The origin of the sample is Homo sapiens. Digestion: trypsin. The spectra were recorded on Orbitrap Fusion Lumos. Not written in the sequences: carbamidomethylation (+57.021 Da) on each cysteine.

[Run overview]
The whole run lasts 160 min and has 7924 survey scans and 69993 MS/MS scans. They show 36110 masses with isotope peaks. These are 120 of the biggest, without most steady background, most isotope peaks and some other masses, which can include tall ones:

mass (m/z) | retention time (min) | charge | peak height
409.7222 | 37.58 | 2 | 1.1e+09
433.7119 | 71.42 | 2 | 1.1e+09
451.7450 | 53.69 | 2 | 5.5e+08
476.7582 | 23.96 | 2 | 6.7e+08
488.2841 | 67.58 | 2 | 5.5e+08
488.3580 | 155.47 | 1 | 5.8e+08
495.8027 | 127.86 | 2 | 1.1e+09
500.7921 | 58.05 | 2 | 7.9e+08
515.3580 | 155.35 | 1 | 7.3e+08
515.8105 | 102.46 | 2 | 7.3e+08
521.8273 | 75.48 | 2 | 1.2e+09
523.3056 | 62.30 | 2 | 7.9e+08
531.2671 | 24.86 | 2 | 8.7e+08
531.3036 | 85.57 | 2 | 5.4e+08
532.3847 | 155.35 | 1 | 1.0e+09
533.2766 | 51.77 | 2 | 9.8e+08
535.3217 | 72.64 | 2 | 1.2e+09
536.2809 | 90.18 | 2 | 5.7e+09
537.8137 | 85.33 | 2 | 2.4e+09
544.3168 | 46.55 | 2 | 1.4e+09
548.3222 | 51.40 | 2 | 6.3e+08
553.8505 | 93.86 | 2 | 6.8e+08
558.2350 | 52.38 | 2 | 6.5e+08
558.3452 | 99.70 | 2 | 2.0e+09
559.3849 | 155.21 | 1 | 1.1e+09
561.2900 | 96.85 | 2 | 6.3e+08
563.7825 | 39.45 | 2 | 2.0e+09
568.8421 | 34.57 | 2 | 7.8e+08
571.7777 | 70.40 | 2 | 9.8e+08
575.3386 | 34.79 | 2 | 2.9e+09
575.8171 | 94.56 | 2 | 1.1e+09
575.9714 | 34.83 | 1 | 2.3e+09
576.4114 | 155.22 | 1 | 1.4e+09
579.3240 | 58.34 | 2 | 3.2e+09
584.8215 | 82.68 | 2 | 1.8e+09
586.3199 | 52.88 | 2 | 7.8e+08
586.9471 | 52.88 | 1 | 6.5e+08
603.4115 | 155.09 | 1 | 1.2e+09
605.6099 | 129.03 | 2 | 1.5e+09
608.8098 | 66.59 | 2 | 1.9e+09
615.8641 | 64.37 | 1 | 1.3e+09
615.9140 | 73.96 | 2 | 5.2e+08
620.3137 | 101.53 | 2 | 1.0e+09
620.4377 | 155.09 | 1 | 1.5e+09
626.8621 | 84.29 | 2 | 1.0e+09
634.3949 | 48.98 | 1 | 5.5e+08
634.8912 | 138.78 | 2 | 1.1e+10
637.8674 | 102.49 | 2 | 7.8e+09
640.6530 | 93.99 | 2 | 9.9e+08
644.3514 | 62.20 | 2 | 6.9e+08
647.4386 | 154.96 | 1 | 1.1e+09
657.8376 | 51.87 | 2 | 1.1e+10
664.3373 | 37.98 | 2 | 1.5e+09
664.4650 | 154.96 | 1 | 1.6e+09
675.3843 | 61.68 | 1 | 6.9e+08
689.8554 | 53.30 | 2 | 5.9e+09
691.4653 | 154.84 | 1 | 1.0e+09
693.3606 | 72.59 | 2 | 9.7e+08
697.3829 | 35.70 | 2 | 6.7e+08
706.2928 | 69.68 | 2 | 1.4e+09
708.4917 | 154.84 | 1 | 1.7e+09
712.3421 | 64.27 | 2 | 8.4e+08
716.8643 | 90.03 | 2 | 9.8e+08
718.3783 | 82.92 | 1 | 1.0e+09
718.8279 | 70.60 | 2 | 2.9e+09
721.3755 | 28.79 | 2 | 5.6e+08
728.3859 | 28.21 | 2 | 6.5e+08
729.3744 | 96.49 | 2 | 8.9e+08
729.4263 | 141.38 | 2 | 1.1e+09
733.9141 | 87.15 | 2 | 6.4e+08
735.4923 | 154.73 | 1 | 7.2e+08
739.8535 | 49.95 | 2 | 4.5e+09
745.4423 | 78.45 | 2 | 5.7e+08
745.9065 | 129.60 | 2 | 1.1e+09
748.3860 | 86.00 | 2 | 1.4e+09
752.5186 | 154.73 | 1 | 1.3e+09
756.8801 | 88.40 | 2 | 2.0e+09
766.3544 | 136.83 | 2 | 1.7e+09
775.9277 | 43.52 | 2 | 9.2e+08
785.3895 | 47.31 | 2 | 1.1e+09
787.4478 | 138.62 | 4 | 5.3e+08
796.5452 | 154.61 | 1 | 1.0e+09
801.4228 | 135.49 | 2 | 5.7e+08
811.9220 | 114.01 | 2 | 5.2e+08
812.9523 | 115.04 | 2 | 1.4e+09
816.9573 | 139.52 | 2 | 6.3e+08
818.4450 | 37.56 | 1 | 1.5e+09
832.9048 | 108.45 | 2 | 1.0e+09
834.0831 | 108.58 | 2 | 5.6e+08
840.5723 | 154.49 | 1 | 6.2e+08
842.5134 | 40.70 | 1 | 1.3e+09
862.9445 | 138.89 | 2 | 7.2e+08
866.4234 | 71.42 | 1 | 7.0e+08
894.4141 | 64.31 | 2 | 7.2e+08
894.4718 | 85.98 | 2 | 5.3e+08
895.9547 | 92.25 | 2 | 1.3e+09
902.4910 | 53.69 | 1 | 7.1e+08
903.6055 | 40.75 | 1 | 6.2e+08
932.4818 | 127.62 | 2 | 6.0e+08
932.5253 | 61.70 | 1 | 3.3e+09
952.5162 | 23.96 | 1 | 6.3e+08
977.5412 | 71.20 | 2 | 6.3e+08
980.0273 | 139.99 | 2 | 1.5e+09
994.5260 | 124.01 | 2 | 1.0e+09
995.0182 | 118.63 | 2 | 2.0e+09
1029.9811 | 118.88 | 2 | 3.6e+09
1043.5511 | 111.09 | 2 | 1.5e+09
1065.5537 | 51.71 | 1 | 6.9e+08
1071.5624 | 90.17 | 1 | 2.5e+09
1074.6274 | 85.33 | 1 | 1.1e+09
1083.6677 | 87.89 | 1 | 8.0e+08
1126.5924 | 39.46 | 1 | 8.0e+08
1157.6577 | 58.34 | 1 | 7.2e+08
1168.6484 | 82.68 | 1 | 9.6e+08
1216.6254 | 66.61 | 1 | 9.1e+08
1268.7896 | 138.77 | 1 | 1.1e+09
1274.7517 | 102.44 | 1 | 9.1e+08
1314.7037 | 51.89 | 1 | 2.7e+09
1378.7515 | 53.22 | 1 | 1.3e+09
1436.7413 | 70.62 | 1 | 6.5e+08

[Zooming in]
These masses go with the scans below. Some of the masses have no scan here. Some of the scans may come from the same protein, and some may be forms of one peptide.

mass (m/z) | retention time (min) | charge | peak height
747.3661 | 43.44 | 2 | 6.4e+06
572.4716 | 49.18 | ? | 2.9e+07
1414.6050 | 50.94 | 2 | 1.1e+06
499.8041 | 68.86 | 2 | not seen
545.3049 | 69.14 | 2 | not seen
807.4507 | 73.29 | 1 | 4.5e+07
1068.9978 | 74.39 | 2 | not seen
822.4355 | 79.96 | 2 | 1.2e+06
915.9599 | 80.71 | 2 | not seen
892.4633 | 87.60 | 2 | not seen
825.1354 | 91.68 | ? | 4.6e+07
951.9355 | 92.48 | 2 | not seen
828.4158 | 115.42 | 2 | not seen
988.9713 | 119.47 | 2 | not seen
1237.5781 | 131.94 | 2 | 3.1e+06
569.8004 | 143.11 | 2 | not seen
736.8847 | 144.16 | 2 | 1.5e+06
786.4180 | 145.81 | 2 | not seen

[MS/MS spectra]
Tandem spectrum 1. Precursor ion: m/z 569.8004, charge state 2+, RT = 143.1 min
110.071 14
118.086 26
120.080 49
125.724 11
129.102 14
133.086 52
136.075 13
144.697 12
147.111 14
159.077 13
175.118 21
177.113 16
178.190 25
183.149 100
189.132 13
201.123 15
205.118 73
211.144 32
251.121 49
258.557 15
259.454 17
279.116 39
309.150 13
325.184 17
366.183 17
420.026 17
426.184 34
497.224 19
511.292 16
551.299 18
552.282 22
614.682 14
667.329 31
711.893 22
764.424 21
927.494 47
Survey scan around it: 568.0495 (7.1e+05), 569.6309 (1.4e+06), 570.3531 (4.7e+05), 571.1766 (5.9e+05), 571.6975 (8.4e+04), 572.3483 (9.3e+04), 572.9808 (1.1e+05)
Peak labels: 118.086 [y1 +V], 205.118 [y2 +S], 279.116 [b2 +MF], 426.184 [b3 +F], 497.224 [b4 +A], 667.329 [b6 +LG], 511.292 [y6-H2O], 251.121 [a2], 325.184 [internal GPVA], 366.183 [internal FFA], 120.080 [imm. F]
Matches:
  MFFALGPVASV (0.99)

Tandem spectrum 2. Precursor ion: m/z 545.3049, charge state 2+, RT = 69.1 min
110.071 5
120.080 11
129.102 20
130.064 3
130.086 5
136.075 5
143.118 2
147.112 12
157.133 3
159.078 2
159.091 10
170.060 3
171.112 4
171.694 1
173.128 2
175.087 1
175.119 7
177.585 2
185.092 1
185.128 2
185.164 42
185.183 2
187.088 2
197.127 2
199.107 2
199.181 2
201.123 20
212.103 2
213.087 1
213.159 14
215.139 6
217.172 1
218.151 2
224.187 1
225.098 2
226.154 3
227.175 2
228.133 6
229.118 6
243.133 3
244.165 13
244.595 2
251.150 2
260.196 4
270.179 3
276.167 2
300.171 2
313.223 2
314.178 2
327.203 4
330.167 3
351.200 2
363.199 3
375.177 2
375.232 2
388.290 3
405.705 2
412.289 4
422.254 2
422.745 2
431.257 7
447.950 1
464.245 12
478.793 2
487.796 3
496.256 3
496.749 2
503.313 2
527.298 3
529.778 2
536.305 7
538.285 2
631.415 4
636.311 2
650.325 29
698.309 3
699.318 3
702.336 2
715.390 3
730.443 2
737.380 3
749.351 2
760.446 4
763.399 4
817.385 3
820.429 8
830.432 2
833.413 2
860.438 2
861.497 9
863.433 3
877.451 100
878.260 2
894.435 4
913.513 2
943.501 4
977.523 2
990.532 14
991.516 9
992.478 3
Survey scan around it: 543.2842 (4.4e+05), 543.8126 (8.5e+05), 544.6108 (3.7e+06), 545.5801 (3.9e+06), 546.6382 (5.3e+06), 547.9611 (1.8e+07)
Peak labels: 175.119 [y1 +R], 276.167 [y2 +T], 363.199 [y3 +S], 464.245 [y4 +T], 650.325 [y5 +W], 763.399 [y6 +L], 820.429 [y7 +G], 877.451 [y8 +G], 990.532 [y9 +L], 213.159 [b2 +VL], 270.179 [b3 +G], 327.203 [b4 +G], 185.164 [a2], 536.305 [p-H2O++], 143.118 [internal LG-CO], 171.112 [internal LG], 228.133 [internal LGG], 300.171 [internal LW], 159.091 [imm. W]
Matches:
  VLGGLWTSTR (0.99)

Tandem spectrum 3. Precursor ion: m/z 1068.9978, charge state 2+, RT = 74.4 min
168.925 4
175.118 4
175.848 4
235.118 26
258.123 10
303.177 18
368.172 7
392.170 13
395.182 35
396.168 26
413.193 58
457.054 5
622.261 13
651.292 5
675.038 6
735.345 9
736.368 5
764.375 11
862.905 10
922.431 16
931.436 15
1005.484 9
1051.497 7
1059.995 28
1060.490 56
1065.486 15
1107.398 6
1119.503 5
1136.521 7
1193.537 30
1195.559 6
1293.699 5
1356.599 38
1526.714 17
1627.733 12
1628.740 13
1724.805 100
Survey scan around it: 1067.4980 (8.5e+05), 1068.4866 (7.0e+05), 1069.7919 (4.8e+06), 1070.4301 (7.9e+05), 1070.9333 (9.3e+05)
Peak labels: 175.118 [y1 +R], 392.170 [y3 +GC], 622.261 [y5 +TE], 735.345 [y6 +I], 1065.486 [y9 +GCL], 1136.521 [y10 +A], 1193.537 [y11 +G], 1356.599 [y12 +Y], 1526.714 [y14 +GI], 1724.805 [y16 +PT], 862.905 [y16++], 931.436 [y17++ +H], 413.193 [b3 +QFH], 922.431 [y17-H2O++], 258.123 [b2-H2O], 395.182 [b3-H2O], 396.168 [b3-NH3], 651.292 [b6-NH3], 764.375 [b7-NH3], 1059.995 [p-H2O++], 1060.490 [p-NH3++], 235.118 [internal HP]
Matches:
  QFHPTGIYGAGCLITEGCR (0.99)

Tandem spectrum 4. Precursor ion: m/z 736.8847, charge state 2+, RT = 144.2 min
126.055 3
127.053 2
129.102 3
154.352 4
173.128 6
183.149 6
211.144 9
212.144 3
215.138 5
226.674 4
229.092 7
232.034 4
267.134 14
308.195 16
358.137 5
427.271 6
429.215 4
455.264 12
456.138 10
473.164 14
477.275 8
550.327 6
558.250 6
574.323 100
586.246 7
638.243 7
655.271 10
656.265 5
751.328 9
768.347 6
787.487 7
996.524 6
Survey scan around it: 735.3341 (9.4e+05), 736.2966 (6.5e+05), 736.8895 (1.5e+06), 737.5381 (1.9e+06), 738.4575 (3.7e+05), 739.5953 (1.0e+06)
Peak labels: 267.134 [y2 +FT], 477.275 [y4 +PL], 574.323 [y5 +P], 229.092 [b2 +NN], 358.137 [b3 +E], 473.164 [b4 +D], 586.246 [b5 +I], 456.138 [b4-NH3], 655.271 [b6-H2O], 768.347 [b7-H2O], 558.250 [a5], 183.149 [internal IP-CO], 211.144 [internal IP], 308.195 [internal IPP], 455.264 [internal PPLF]
Matches:
  NNEDISIIPPLFT (0.99)

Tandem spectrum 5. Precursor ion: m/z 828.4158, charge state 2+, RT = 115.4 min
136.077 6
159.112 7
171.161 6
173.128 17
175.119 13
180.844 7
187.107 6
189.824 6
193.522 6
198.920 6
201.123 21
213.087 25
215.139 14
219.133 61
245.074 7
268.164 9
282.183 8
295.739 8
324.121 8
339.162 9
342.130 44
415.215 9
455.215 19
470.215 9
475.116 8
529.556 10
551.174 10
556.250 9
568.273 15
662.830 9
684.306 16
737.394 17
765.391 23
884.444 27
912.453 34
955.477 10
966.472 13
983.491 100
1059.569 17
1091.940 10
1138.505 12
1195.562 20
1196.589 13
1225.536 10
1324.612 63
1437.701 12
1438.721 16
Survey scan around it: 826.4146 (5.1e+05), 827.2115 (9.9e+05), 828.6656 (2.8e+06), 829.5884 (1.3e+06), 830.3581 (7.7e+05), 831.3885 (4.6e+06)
Peak labels: 219.133 [y2 +TV], 187.107 [b2 +VS], 415.215 [b4 +LD], 765.391 [b7 +VNH], 912.453 [b8 +F], 983.491 [b9 +A], 1195.562 [b11 +PD], 1324.612 [b12 +E], 1437.701 [b13 +L], 201.123 [y2-H2O], 282.183 [b3-H2O], 966.472 [b9-NH3], 159.112 [a2], 737.394 [a7], 213.087 [internal PD], 215.139 [internal LT], 245.074 [internal DE], 342.130 [internal PDE], 455.215 [internal PDEL], 470.215 [internal NHFA]
Matches:
  VSLDVNHFAPDELTV (0.99)

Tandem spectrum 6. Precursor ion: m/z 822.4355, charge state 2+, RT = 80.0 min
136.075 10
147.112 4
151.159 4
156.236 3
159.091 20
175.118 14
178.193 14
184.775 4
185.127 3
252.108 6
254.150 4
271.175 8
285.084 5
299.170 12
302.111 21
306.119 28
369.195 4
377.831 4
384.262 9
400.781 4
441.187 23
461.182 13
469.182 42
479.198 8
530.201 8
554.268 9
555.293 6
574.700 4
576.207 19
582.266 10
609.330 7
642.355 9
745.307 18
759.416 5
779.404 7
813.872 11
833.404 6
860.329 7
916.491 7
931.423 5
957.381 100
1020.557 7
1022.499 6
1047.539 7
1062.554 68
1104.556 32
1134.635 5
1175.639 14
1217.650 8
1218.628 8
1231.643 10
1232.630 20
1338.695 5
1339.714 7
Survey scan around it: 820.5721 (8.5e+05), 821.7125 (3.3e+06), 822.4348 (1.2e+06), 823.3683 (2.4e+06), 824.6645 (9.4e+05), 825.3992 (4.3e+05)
Peak labels: 175.118 [y1 +R], 369.195 [y3 +GH], 555.293 [y5 +SV], 916.491 [y8 +TFI], 1047.539 [y9 +M], 1104.556 [y10 +G], 1217.650 [y11 +L], 609.330 [y11++], 299.170 [b3 +IGQ], 271.175 [a3]
Matches:
  IGQQLGMTFISVGHR (0.99)

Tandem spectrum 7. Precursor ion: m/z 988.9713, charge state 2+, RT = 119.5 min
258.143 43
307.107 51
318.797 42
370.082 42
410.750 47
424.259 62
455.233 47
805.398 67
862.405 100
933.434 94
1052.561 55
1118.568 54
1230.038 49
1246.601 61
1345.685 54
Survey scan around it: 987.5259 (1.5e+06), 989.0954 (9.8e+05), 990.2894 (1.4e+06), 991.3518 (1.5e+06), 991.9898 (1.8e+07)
Peak labels: 805.398 [y7], 862.405 [y8 +G], 933.434 [y9 +A], 1246.601 [y12 +ELA], 1345.685 [y13 +V], 258.143 [y2-H2O]
Matches:
  NGESIMVELAAGPFGNNEK (0.90)

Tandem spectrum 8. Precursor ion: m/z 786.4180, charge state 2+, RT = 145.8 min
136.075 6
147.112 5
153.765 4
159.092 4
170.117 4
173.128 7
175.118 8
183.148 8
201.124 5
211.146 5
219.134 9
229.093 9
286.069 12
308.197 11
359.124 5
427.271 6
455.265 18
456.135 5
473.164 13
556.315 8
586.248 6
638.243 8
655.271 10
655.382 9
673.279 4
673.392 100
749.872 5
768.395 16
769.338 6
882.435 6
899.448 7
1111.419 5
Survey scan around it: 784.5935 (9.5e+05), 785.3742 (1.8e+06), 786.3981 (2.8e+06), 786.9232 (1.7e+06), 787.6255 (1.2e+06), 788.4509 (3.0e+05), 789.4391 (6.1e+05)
Compared with scan 4, the neutral mass is about 99.07 Da heavier. Shared peaks include scan 4's b2, b4 and b5. Shifted by that mass: that scan's y5 to 673.392 (y6 here).
Peak labels: 219.134 [y2 +TV], 673.392 [y6], 229.093 [b2 +NN], 473.164 [b4 +ED], 586.248 [b5 +I], 673.279 [b6 +S], 899.448 [b8 +II], 201.124 [y2-H2O], 655.382 [y6-H2O], 456.135 [b4-NH3], 655.271 [b6-H2O], 769.338 [b7-NH3], 183.148 [internal IP-CO], 211.146 [internal IP], 308.197 [internal IPP], 455.265 [internal PPLF], 556.315 [internal PPLFT]
Matches:
  NNEDISIIPPLFTV (0.90)

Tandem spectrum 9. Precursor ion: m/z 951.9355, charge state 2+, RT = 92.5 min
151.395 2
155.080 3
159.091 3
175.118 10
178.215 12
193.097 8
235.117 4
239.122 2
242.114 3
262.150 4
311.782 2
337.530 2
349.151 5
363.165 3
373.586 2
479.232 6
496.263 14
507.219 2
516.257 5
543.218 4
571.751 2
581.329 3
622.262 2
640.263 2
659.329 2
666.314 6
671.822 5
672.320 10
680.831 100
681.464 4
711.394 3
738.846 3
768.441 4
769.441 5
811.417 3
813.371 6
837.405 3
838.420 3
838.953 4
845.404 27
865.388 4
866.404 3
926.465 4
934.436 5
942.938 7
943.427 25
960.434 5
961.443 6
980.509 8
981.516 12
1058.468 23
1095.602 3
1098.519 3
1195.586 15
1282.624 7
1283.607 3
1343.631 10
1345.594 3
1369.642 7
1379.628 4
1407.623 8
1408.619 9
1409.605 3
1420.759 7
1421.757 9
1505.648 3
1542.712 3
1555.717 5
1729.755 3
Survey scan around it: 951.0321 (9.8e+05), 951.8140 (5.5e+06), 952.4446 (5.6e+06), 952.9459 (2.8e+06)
Peak labels: 175.118 [y1 +R], 262.150 [y2 +S], 496.263 [y4 +PH], 659.329 [y5 +Y], 845.404 [y6 +W], 960.434 [y7 +D], 680.831 [y10++ +PFR], 155.080 [b2 +GP], 242.114 [b3 +S], 543.218 [b5 +WD], 640.263 [b6 +P], 943.427 [b8 +FR], 1058.468 [b9 +D], 1407.623 [b11 +WY], 479.232 [y4-NH3], 1098.519 [y8-H2O], 1343.631 [y10-NH3], 671.822 [y10-H2O++], 672.320 [y10-NH3++], 622.262 [b6-H2O], 942.938 [p-H2O++], 235.117 [internal PH], 516.257 [internal DPFR], 159.091 [imm. W], 961.443 [y7 isotope], 1408.619 [b11 isotope]
Matches:
  GPSWDPFRDWYPHSR (0.99)

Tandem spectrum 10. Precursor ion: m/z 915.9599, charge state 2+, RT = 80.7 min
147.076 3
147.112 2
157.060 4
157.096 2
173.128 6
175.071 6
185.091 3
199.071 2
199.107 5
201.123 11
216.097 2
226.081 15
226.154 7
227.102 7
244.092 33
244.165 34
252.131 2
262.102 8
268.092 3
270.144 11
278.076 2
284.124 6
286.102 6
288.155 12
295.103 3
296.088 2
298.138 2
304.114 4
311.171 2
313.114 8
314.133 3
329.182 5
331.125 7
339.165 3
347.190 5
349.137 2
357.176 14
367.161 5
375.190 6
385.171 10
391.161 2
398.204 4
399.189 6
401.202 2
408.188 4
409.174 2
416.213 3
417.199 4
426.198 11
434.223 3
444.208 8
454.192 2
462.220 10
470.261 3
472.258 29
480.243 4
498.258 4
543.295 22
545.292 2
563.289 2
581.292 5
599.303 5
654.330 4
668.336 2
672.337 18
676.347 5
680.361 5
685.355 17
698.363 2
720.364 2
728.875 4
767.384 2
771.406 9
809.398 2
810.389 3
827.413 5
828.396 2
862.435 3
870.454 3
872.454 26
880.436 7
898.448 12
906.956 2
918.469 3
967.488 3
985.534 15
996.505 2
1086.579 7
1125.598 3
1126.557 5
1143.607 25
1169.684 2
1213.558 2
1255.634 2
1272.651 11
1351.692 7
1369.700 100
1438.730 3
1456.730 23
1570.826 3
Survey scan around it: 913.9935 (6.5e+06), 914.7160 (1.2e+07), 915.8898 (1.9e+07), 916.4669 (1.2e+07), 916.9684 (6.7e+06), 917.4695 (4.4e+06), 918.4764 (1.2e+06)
Peak labels: 147.112 [y1 +K], 244.165 [y2 +P], 472.258 [y4 +PM], 543.295 [y5 +A], 672.337 [y6 +E], 771.406 [y7 +V], 872.454 [y8 +T], 985.534 [y9 +L], 1086.579 [y10 +T], 1143.607 [y11 +G], 1272.651 [y12 +E], 1369.700 [y13 +P], 685.355 [y13++], 728.875 [y14++ +S], 175.071 [b2 +SS], 262.102 [b3 +S], 375.190 [b4 +L], 462.220 [b5 +S], 1456.730 [b15], 226.154 [y2-H2O], 654.330 [y6-H2O], 1125.598 [y11-H2O], 1255.634 [y12-NH3], 1351.692 [y13-H2O], 676.347 [y13-H2O++], 720.364 [y14-NH3++], 157.060 [b2-H2O], 244.092 [b3-H2O], 357.176 [b4-H2O], 444.208 [b5-H2O], 147.076 [a2], 347.190 [a4], 434.223 [a5], 906.956 [p-H2O++], 157.096 [internal SP-CO], 173.128 [internal SL-CO], 185.091 [internal SP], 199.107 [internal PE-CO], 201.123 [internal SL], 227.102 [internal PE], 270.144 [internal SSL-H2O], 284.124 [internal PEG], 288.155 [internal SSL], 298.138 [internal EAP], 314.133 [internal SPE], 385.171 [internal PEGT], 401.202 [internal EGTL], 498.258 [internal PEGTL], 599.303 [internal PEGTLT]
Matches:
  SSSLSPEGTLTVEAPMPK (0.99)

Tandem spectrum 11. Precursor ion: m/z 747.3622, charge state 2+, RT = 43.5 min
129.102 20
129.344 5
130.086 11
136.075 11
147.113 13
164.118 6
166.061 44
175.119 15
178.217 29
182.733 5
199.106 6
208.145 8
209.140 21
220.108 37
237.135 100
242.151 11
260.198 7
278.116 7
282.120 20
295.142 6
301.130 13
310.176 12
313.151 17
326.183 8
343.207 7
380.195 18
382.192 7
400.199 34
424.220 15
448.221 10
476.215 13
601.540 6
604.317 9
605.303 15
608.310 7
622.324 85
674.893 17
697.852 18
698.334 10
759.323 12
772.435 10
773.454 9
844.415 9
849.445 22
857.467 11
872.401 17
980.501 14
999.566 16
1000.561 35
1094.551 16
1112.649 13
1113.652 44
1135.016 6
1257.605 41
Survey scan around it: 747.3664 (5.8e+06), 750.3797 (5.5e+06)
Peak labels: 147.113 [y1 +K], 310.176 [y2 +Y], 424.220 [y3 +N], 622.324 [y5 +PT], 849.445 [y8 +GGI], 980.501 [y9 +M], 1094.551 [y10 +N], 1257.605 [y11 +Y], 237.135 [b2 +VH], 400.199 [b3 +Y], 759.323 [b7], 872.401 [b8 +I], 129.102 [y1-H2O], 130.086 [y1-NH3], 604.317 [y5-H2O], 605.303 [y5-NH3], 382.192 [b3-H2O], 209.140 [a2], 844.415 [a8], 278.116 [internal YN], 295.142 [internal PTN-H2O], 301.130 [internal HY], 313.151 [internal PTN], 476.215 [internal PTNY], 136.075 [imm. Y]
Matches:
  VHYNMGGIPTNYK (0.99)

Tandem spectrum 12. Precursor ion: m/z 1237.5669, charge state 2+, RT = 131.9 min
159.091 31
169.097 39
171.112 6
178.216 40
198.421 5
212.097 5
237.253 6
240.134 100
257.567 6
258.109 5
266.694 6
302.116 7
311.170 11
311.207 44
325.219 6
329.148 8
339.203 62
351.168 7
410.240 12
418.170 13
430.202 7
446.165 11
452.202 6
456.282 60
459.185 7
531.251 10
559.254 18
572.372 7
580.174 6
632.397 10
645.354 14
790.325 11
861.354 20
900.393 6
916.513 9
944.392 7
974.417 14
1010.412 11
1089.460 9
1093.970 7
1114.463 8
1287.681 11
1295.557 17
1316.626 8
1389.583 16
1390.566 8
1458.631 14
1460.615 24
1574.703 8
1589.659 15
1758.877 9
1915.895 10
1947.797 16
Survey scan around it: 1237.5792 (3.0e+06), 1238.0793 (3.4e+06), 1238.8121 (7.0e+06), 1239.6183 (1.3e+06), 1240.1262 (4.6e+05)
Peak labels: 456.282 [y5], 1316.626 [y12], 1915.895 [y18], 446.165 [b4], 559.254 [b5 +L], 1295.557 [b12], 1458.631 [b13 +Y], 1589.659 [b14 +M], 1947.797 [b17 +TEQ], 974.417 [b17++], 1093.970 [b20++ +APA], 418.170 [a4], 531.251 [a5], 240.134 [internal APA], 311.170 [internal APAA], 339.203 [internal PAAV], 159.091 [imm. W]
Matches:
  GSDWLGDQDAIHYMTEQAPAAVV (0.90)

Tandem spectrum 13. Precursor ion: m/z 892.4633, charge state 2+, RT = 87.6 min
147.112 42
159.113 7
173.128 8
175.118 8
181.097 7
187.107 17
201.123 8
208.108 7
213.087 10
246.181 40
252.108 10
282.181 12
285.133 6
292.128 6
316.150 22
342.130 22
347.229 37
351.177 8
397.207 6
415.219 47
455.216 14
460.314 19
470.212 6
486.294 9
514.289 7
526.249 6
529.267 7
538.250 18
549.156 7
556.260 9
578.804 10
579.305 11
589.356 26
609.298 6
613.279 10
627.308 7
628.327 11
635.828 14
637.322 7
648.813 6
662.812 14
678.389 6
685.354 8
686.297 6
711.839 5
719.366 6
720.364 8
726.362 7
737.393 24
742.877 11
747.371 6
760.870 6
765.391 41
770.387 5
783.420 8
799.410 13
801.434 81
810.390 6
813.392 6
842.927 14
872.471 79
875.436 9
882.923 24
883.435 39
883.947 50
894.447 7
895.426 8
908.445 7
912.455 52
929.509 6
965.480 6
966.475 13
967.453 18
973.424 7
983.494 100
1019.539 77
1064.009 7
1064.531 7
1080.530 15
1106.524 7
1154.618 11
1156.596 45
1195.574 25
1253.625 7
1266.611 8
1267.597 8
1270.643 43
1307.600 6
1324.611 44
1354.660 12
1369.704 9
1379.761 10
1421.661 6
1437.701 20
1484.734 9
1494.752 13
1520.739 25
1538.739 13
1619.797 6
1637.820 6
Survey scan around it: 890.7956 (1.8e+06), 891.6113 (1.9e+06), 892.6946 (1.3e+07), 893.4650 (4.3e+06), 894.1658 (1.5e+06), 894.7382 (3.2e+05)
Relative to scan 5, the neutral mass is about 128.10 Da heavier. Recurring here: that scan's b2, b4, b7, b8, b9, b11, b12 and b13. Shifted by that mass: that scan's y2 to 347.229 (y3 here).
Peak labels: 147.112 [y1 +K], 246.181 [y2 +V], 347.229 [y3 +T], 460.314 [y4 +L], 589.356 [y5 +E], 801.434 [y7 +PD], 872.471 [y8 +A], 1019.539 [y9 +F], 1156.596 [y10 +H], 578.804 [y10++], 1270.643 [y11 +N], 635.828 [y11++], 1369.704 [y12 +V], 685.354 [y12++], 1484.734 [y13 +D], 742.877 [y13++], 799.410 [y14++ +L], 842.927 [y15++ +S], 187.107 [b2 +VS], 415.219 [b4 +LD], 514.289 [b5 +V], 628.327 [b6 +N], 765.391 [b7 +H], 912.455 [b8 +F], 983.494 [b9 +A], 1080.530 [b10 +P], 1195.574 [b11 +D], 1324.611 [b12 +E], 662.812 [b12++], 1437.701 [b13 +L], 1538.739 [b14 +T], 1637.820 [b15 +V], 783.420 [y7-H2O], 1253.625 [y11-NH3], 627.308 [y11-NH3++], 282.181 [b3-H2O], 397.207 [b4-H2O], 747.371 [b7-H2O], 894.447 [b8-H2O], 895.426 [b8-NH3], 965.480 [b9-H2O], 966.475 [b9-NH3], 1307.600 [b12-NH3], 1520.739 [b14-H2O], 760.870 [b14-H2O++], 1619.797 [b15-H2O], 159.113 [a2], 486.294 [a5], 737.393 [a7], 883.947 [p-NH3++], 173.128 [internal SL-CO], 201.123 [internal SL], 213.087 [internal PD], 252.108 [internal NH], 285.133 [internal HF], 316.150 [internal SLD], 342.130 [internal PDE], 351.177 [internal VNH], 455.216 [internal PDEL], 470.212 [internal NHFA], 556.260 [internal PDELT], 579.305 [y10++ isotope]
Matches:
  VSLDVNHFAPDELTVK (0.99)

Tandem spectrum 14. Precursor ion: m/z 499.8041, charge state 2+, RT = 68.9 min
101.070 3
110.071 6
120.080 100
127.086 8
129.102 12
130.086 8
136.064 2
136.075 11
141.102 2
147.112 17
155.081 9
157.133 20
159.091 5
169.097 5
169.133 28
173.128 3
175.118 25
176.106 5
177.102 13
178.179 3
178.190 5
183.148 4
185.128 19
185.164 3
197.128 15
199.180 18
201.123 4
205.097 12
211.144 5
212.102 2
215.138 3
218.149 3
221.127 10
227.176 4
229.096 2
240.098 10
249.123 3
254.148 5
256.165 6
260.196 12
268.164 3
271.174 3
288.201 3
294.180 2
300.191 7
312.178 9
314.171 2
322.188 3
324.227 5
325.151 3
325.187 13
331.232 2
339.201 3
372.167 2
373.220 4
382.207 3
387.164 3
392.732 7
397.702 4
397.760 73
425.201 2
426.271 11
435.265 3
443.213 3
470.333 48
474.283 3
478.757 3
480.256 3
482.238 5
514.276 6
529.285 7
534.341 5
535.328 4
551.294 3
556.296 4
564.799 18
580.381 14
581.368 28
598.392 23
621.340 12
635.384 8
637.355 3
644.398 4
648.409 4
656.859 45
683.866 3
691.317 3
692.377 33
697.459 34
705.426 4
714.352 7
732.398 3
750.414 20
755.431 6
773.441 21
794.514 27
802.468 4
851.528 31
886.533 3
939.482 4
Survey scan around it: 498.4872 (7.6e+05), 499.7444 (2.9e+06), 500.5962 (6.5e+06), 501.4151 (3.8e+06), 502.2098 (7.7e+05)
Peak labels: 147.112 [y1 +K], 260.196 [y2 +L], 470.333 [y4 +PI], 598.392 [y5 +Q], 697.459 [y6 +V], 794.514 [y7 +P], 397.760 [y7++], 851.528 [y8 +G], 426.271 [y8++], 205.097 [b2 +FG], 129.102 [y1-H2O], 130.086 [y1-NH3], 581.368 [y5-NH3], 177.102 [a2], 127.086 [internal GP-CO], 155.081 [internal GP], 169.133 [internal PV-CO], 183.148 [internal PI-CO], 197.128 [internal PV], 199.180 [internal IL-CO], 211.144 [internal PI], 227.176 [internal IL], 254.148 [internal GPV], 324.227 [internal PIL], 325.187 [internal PVQ], 339.201 [internal QPI], 382.207 [internal GPVQ], 648.409 [internal PVQPIL], 101.070 [imm. Q], 120.080 [imm. F]
Matches:
  FGPVQPILK (0.99)

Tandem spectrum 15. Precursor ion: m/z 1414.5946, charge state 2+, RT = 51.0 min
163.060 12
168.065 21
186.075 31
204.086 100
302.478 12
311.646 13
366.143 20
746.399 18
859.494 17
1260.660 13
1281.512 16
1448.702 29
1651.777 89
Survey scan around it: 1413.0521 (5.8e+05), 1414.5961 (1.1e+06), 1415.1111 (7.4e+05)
Peak labels: no assignments
Matches: unknown

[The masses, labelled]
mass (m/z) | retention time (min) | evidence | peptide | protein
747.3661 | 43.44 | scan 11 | VHYNMGGIPTNYK | SDHA
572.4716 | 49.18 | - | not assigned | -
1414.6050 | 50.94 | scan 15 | not assigned | -
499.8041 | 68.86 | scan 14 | FGPVQPILK | ALDH1A3
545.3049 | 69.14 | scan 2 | VLGGLWTSTR | ABCD4
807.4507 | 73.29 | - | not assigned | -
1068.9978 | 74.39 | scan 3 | QFHPTGIYGAGCLITEGCR | SDHA
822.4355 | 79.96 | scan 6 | IGQQLGMTFISVGHR | ABCD4
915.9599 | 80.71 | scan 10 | SSSLSPEGTLTVEAPMPK | HSPB1
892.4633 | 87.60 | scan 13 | VSLDVNHFAPDELTVK | HSPB1
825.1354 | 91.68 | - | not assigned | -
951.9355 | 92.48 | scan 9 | GPSWDPFRDWYPHSR | HSPB1
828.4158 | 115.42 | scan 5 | VSLDVNHFAPDELTV | HSPB1
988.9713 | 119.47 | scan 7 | NGESIMVELAAGPFGNNEK | SPPL2A
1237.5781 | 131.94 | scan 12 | GSDWLGDQDAIHYMTEQAPAAVV | SDHA
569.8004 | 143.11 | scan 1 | MFFALGPVASV | LIPA
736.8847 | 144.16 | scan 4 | NNEDISIIPPLFT | SSR4
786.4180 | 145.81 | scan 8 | NNEDISIIPPLFTV | SSR4

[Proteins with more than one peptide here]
- Scans 2 and 6: 2 peptides of Lysosomal cobalamin transporter ABCD4 (ABCD4, O14678). These scans cover residues 433-442 and 565-579 of its 606 residues.
- Scans 3, 11 and 12: 3 peptides of Succinate dehydrogenase [ubiquinone] flavoprotein subunit, mitochondrial (SDHA, P31040). These scans cover residues 129-151, 294-312 and 406-418 of its 664 residues.
- Scans 4 and 8: 2 peptides of Translocon-associated protein subunit delta (SSR4, P51571). These scans cover residues 121-134 of its 173 residues.
- Scans 5, 9, 10 and 13: 4 peptides of Heat shock protein beta-1 (HSPB1, P04792). These scans cover residues 13-27, 97-112 and 154-171 of its 205 residues.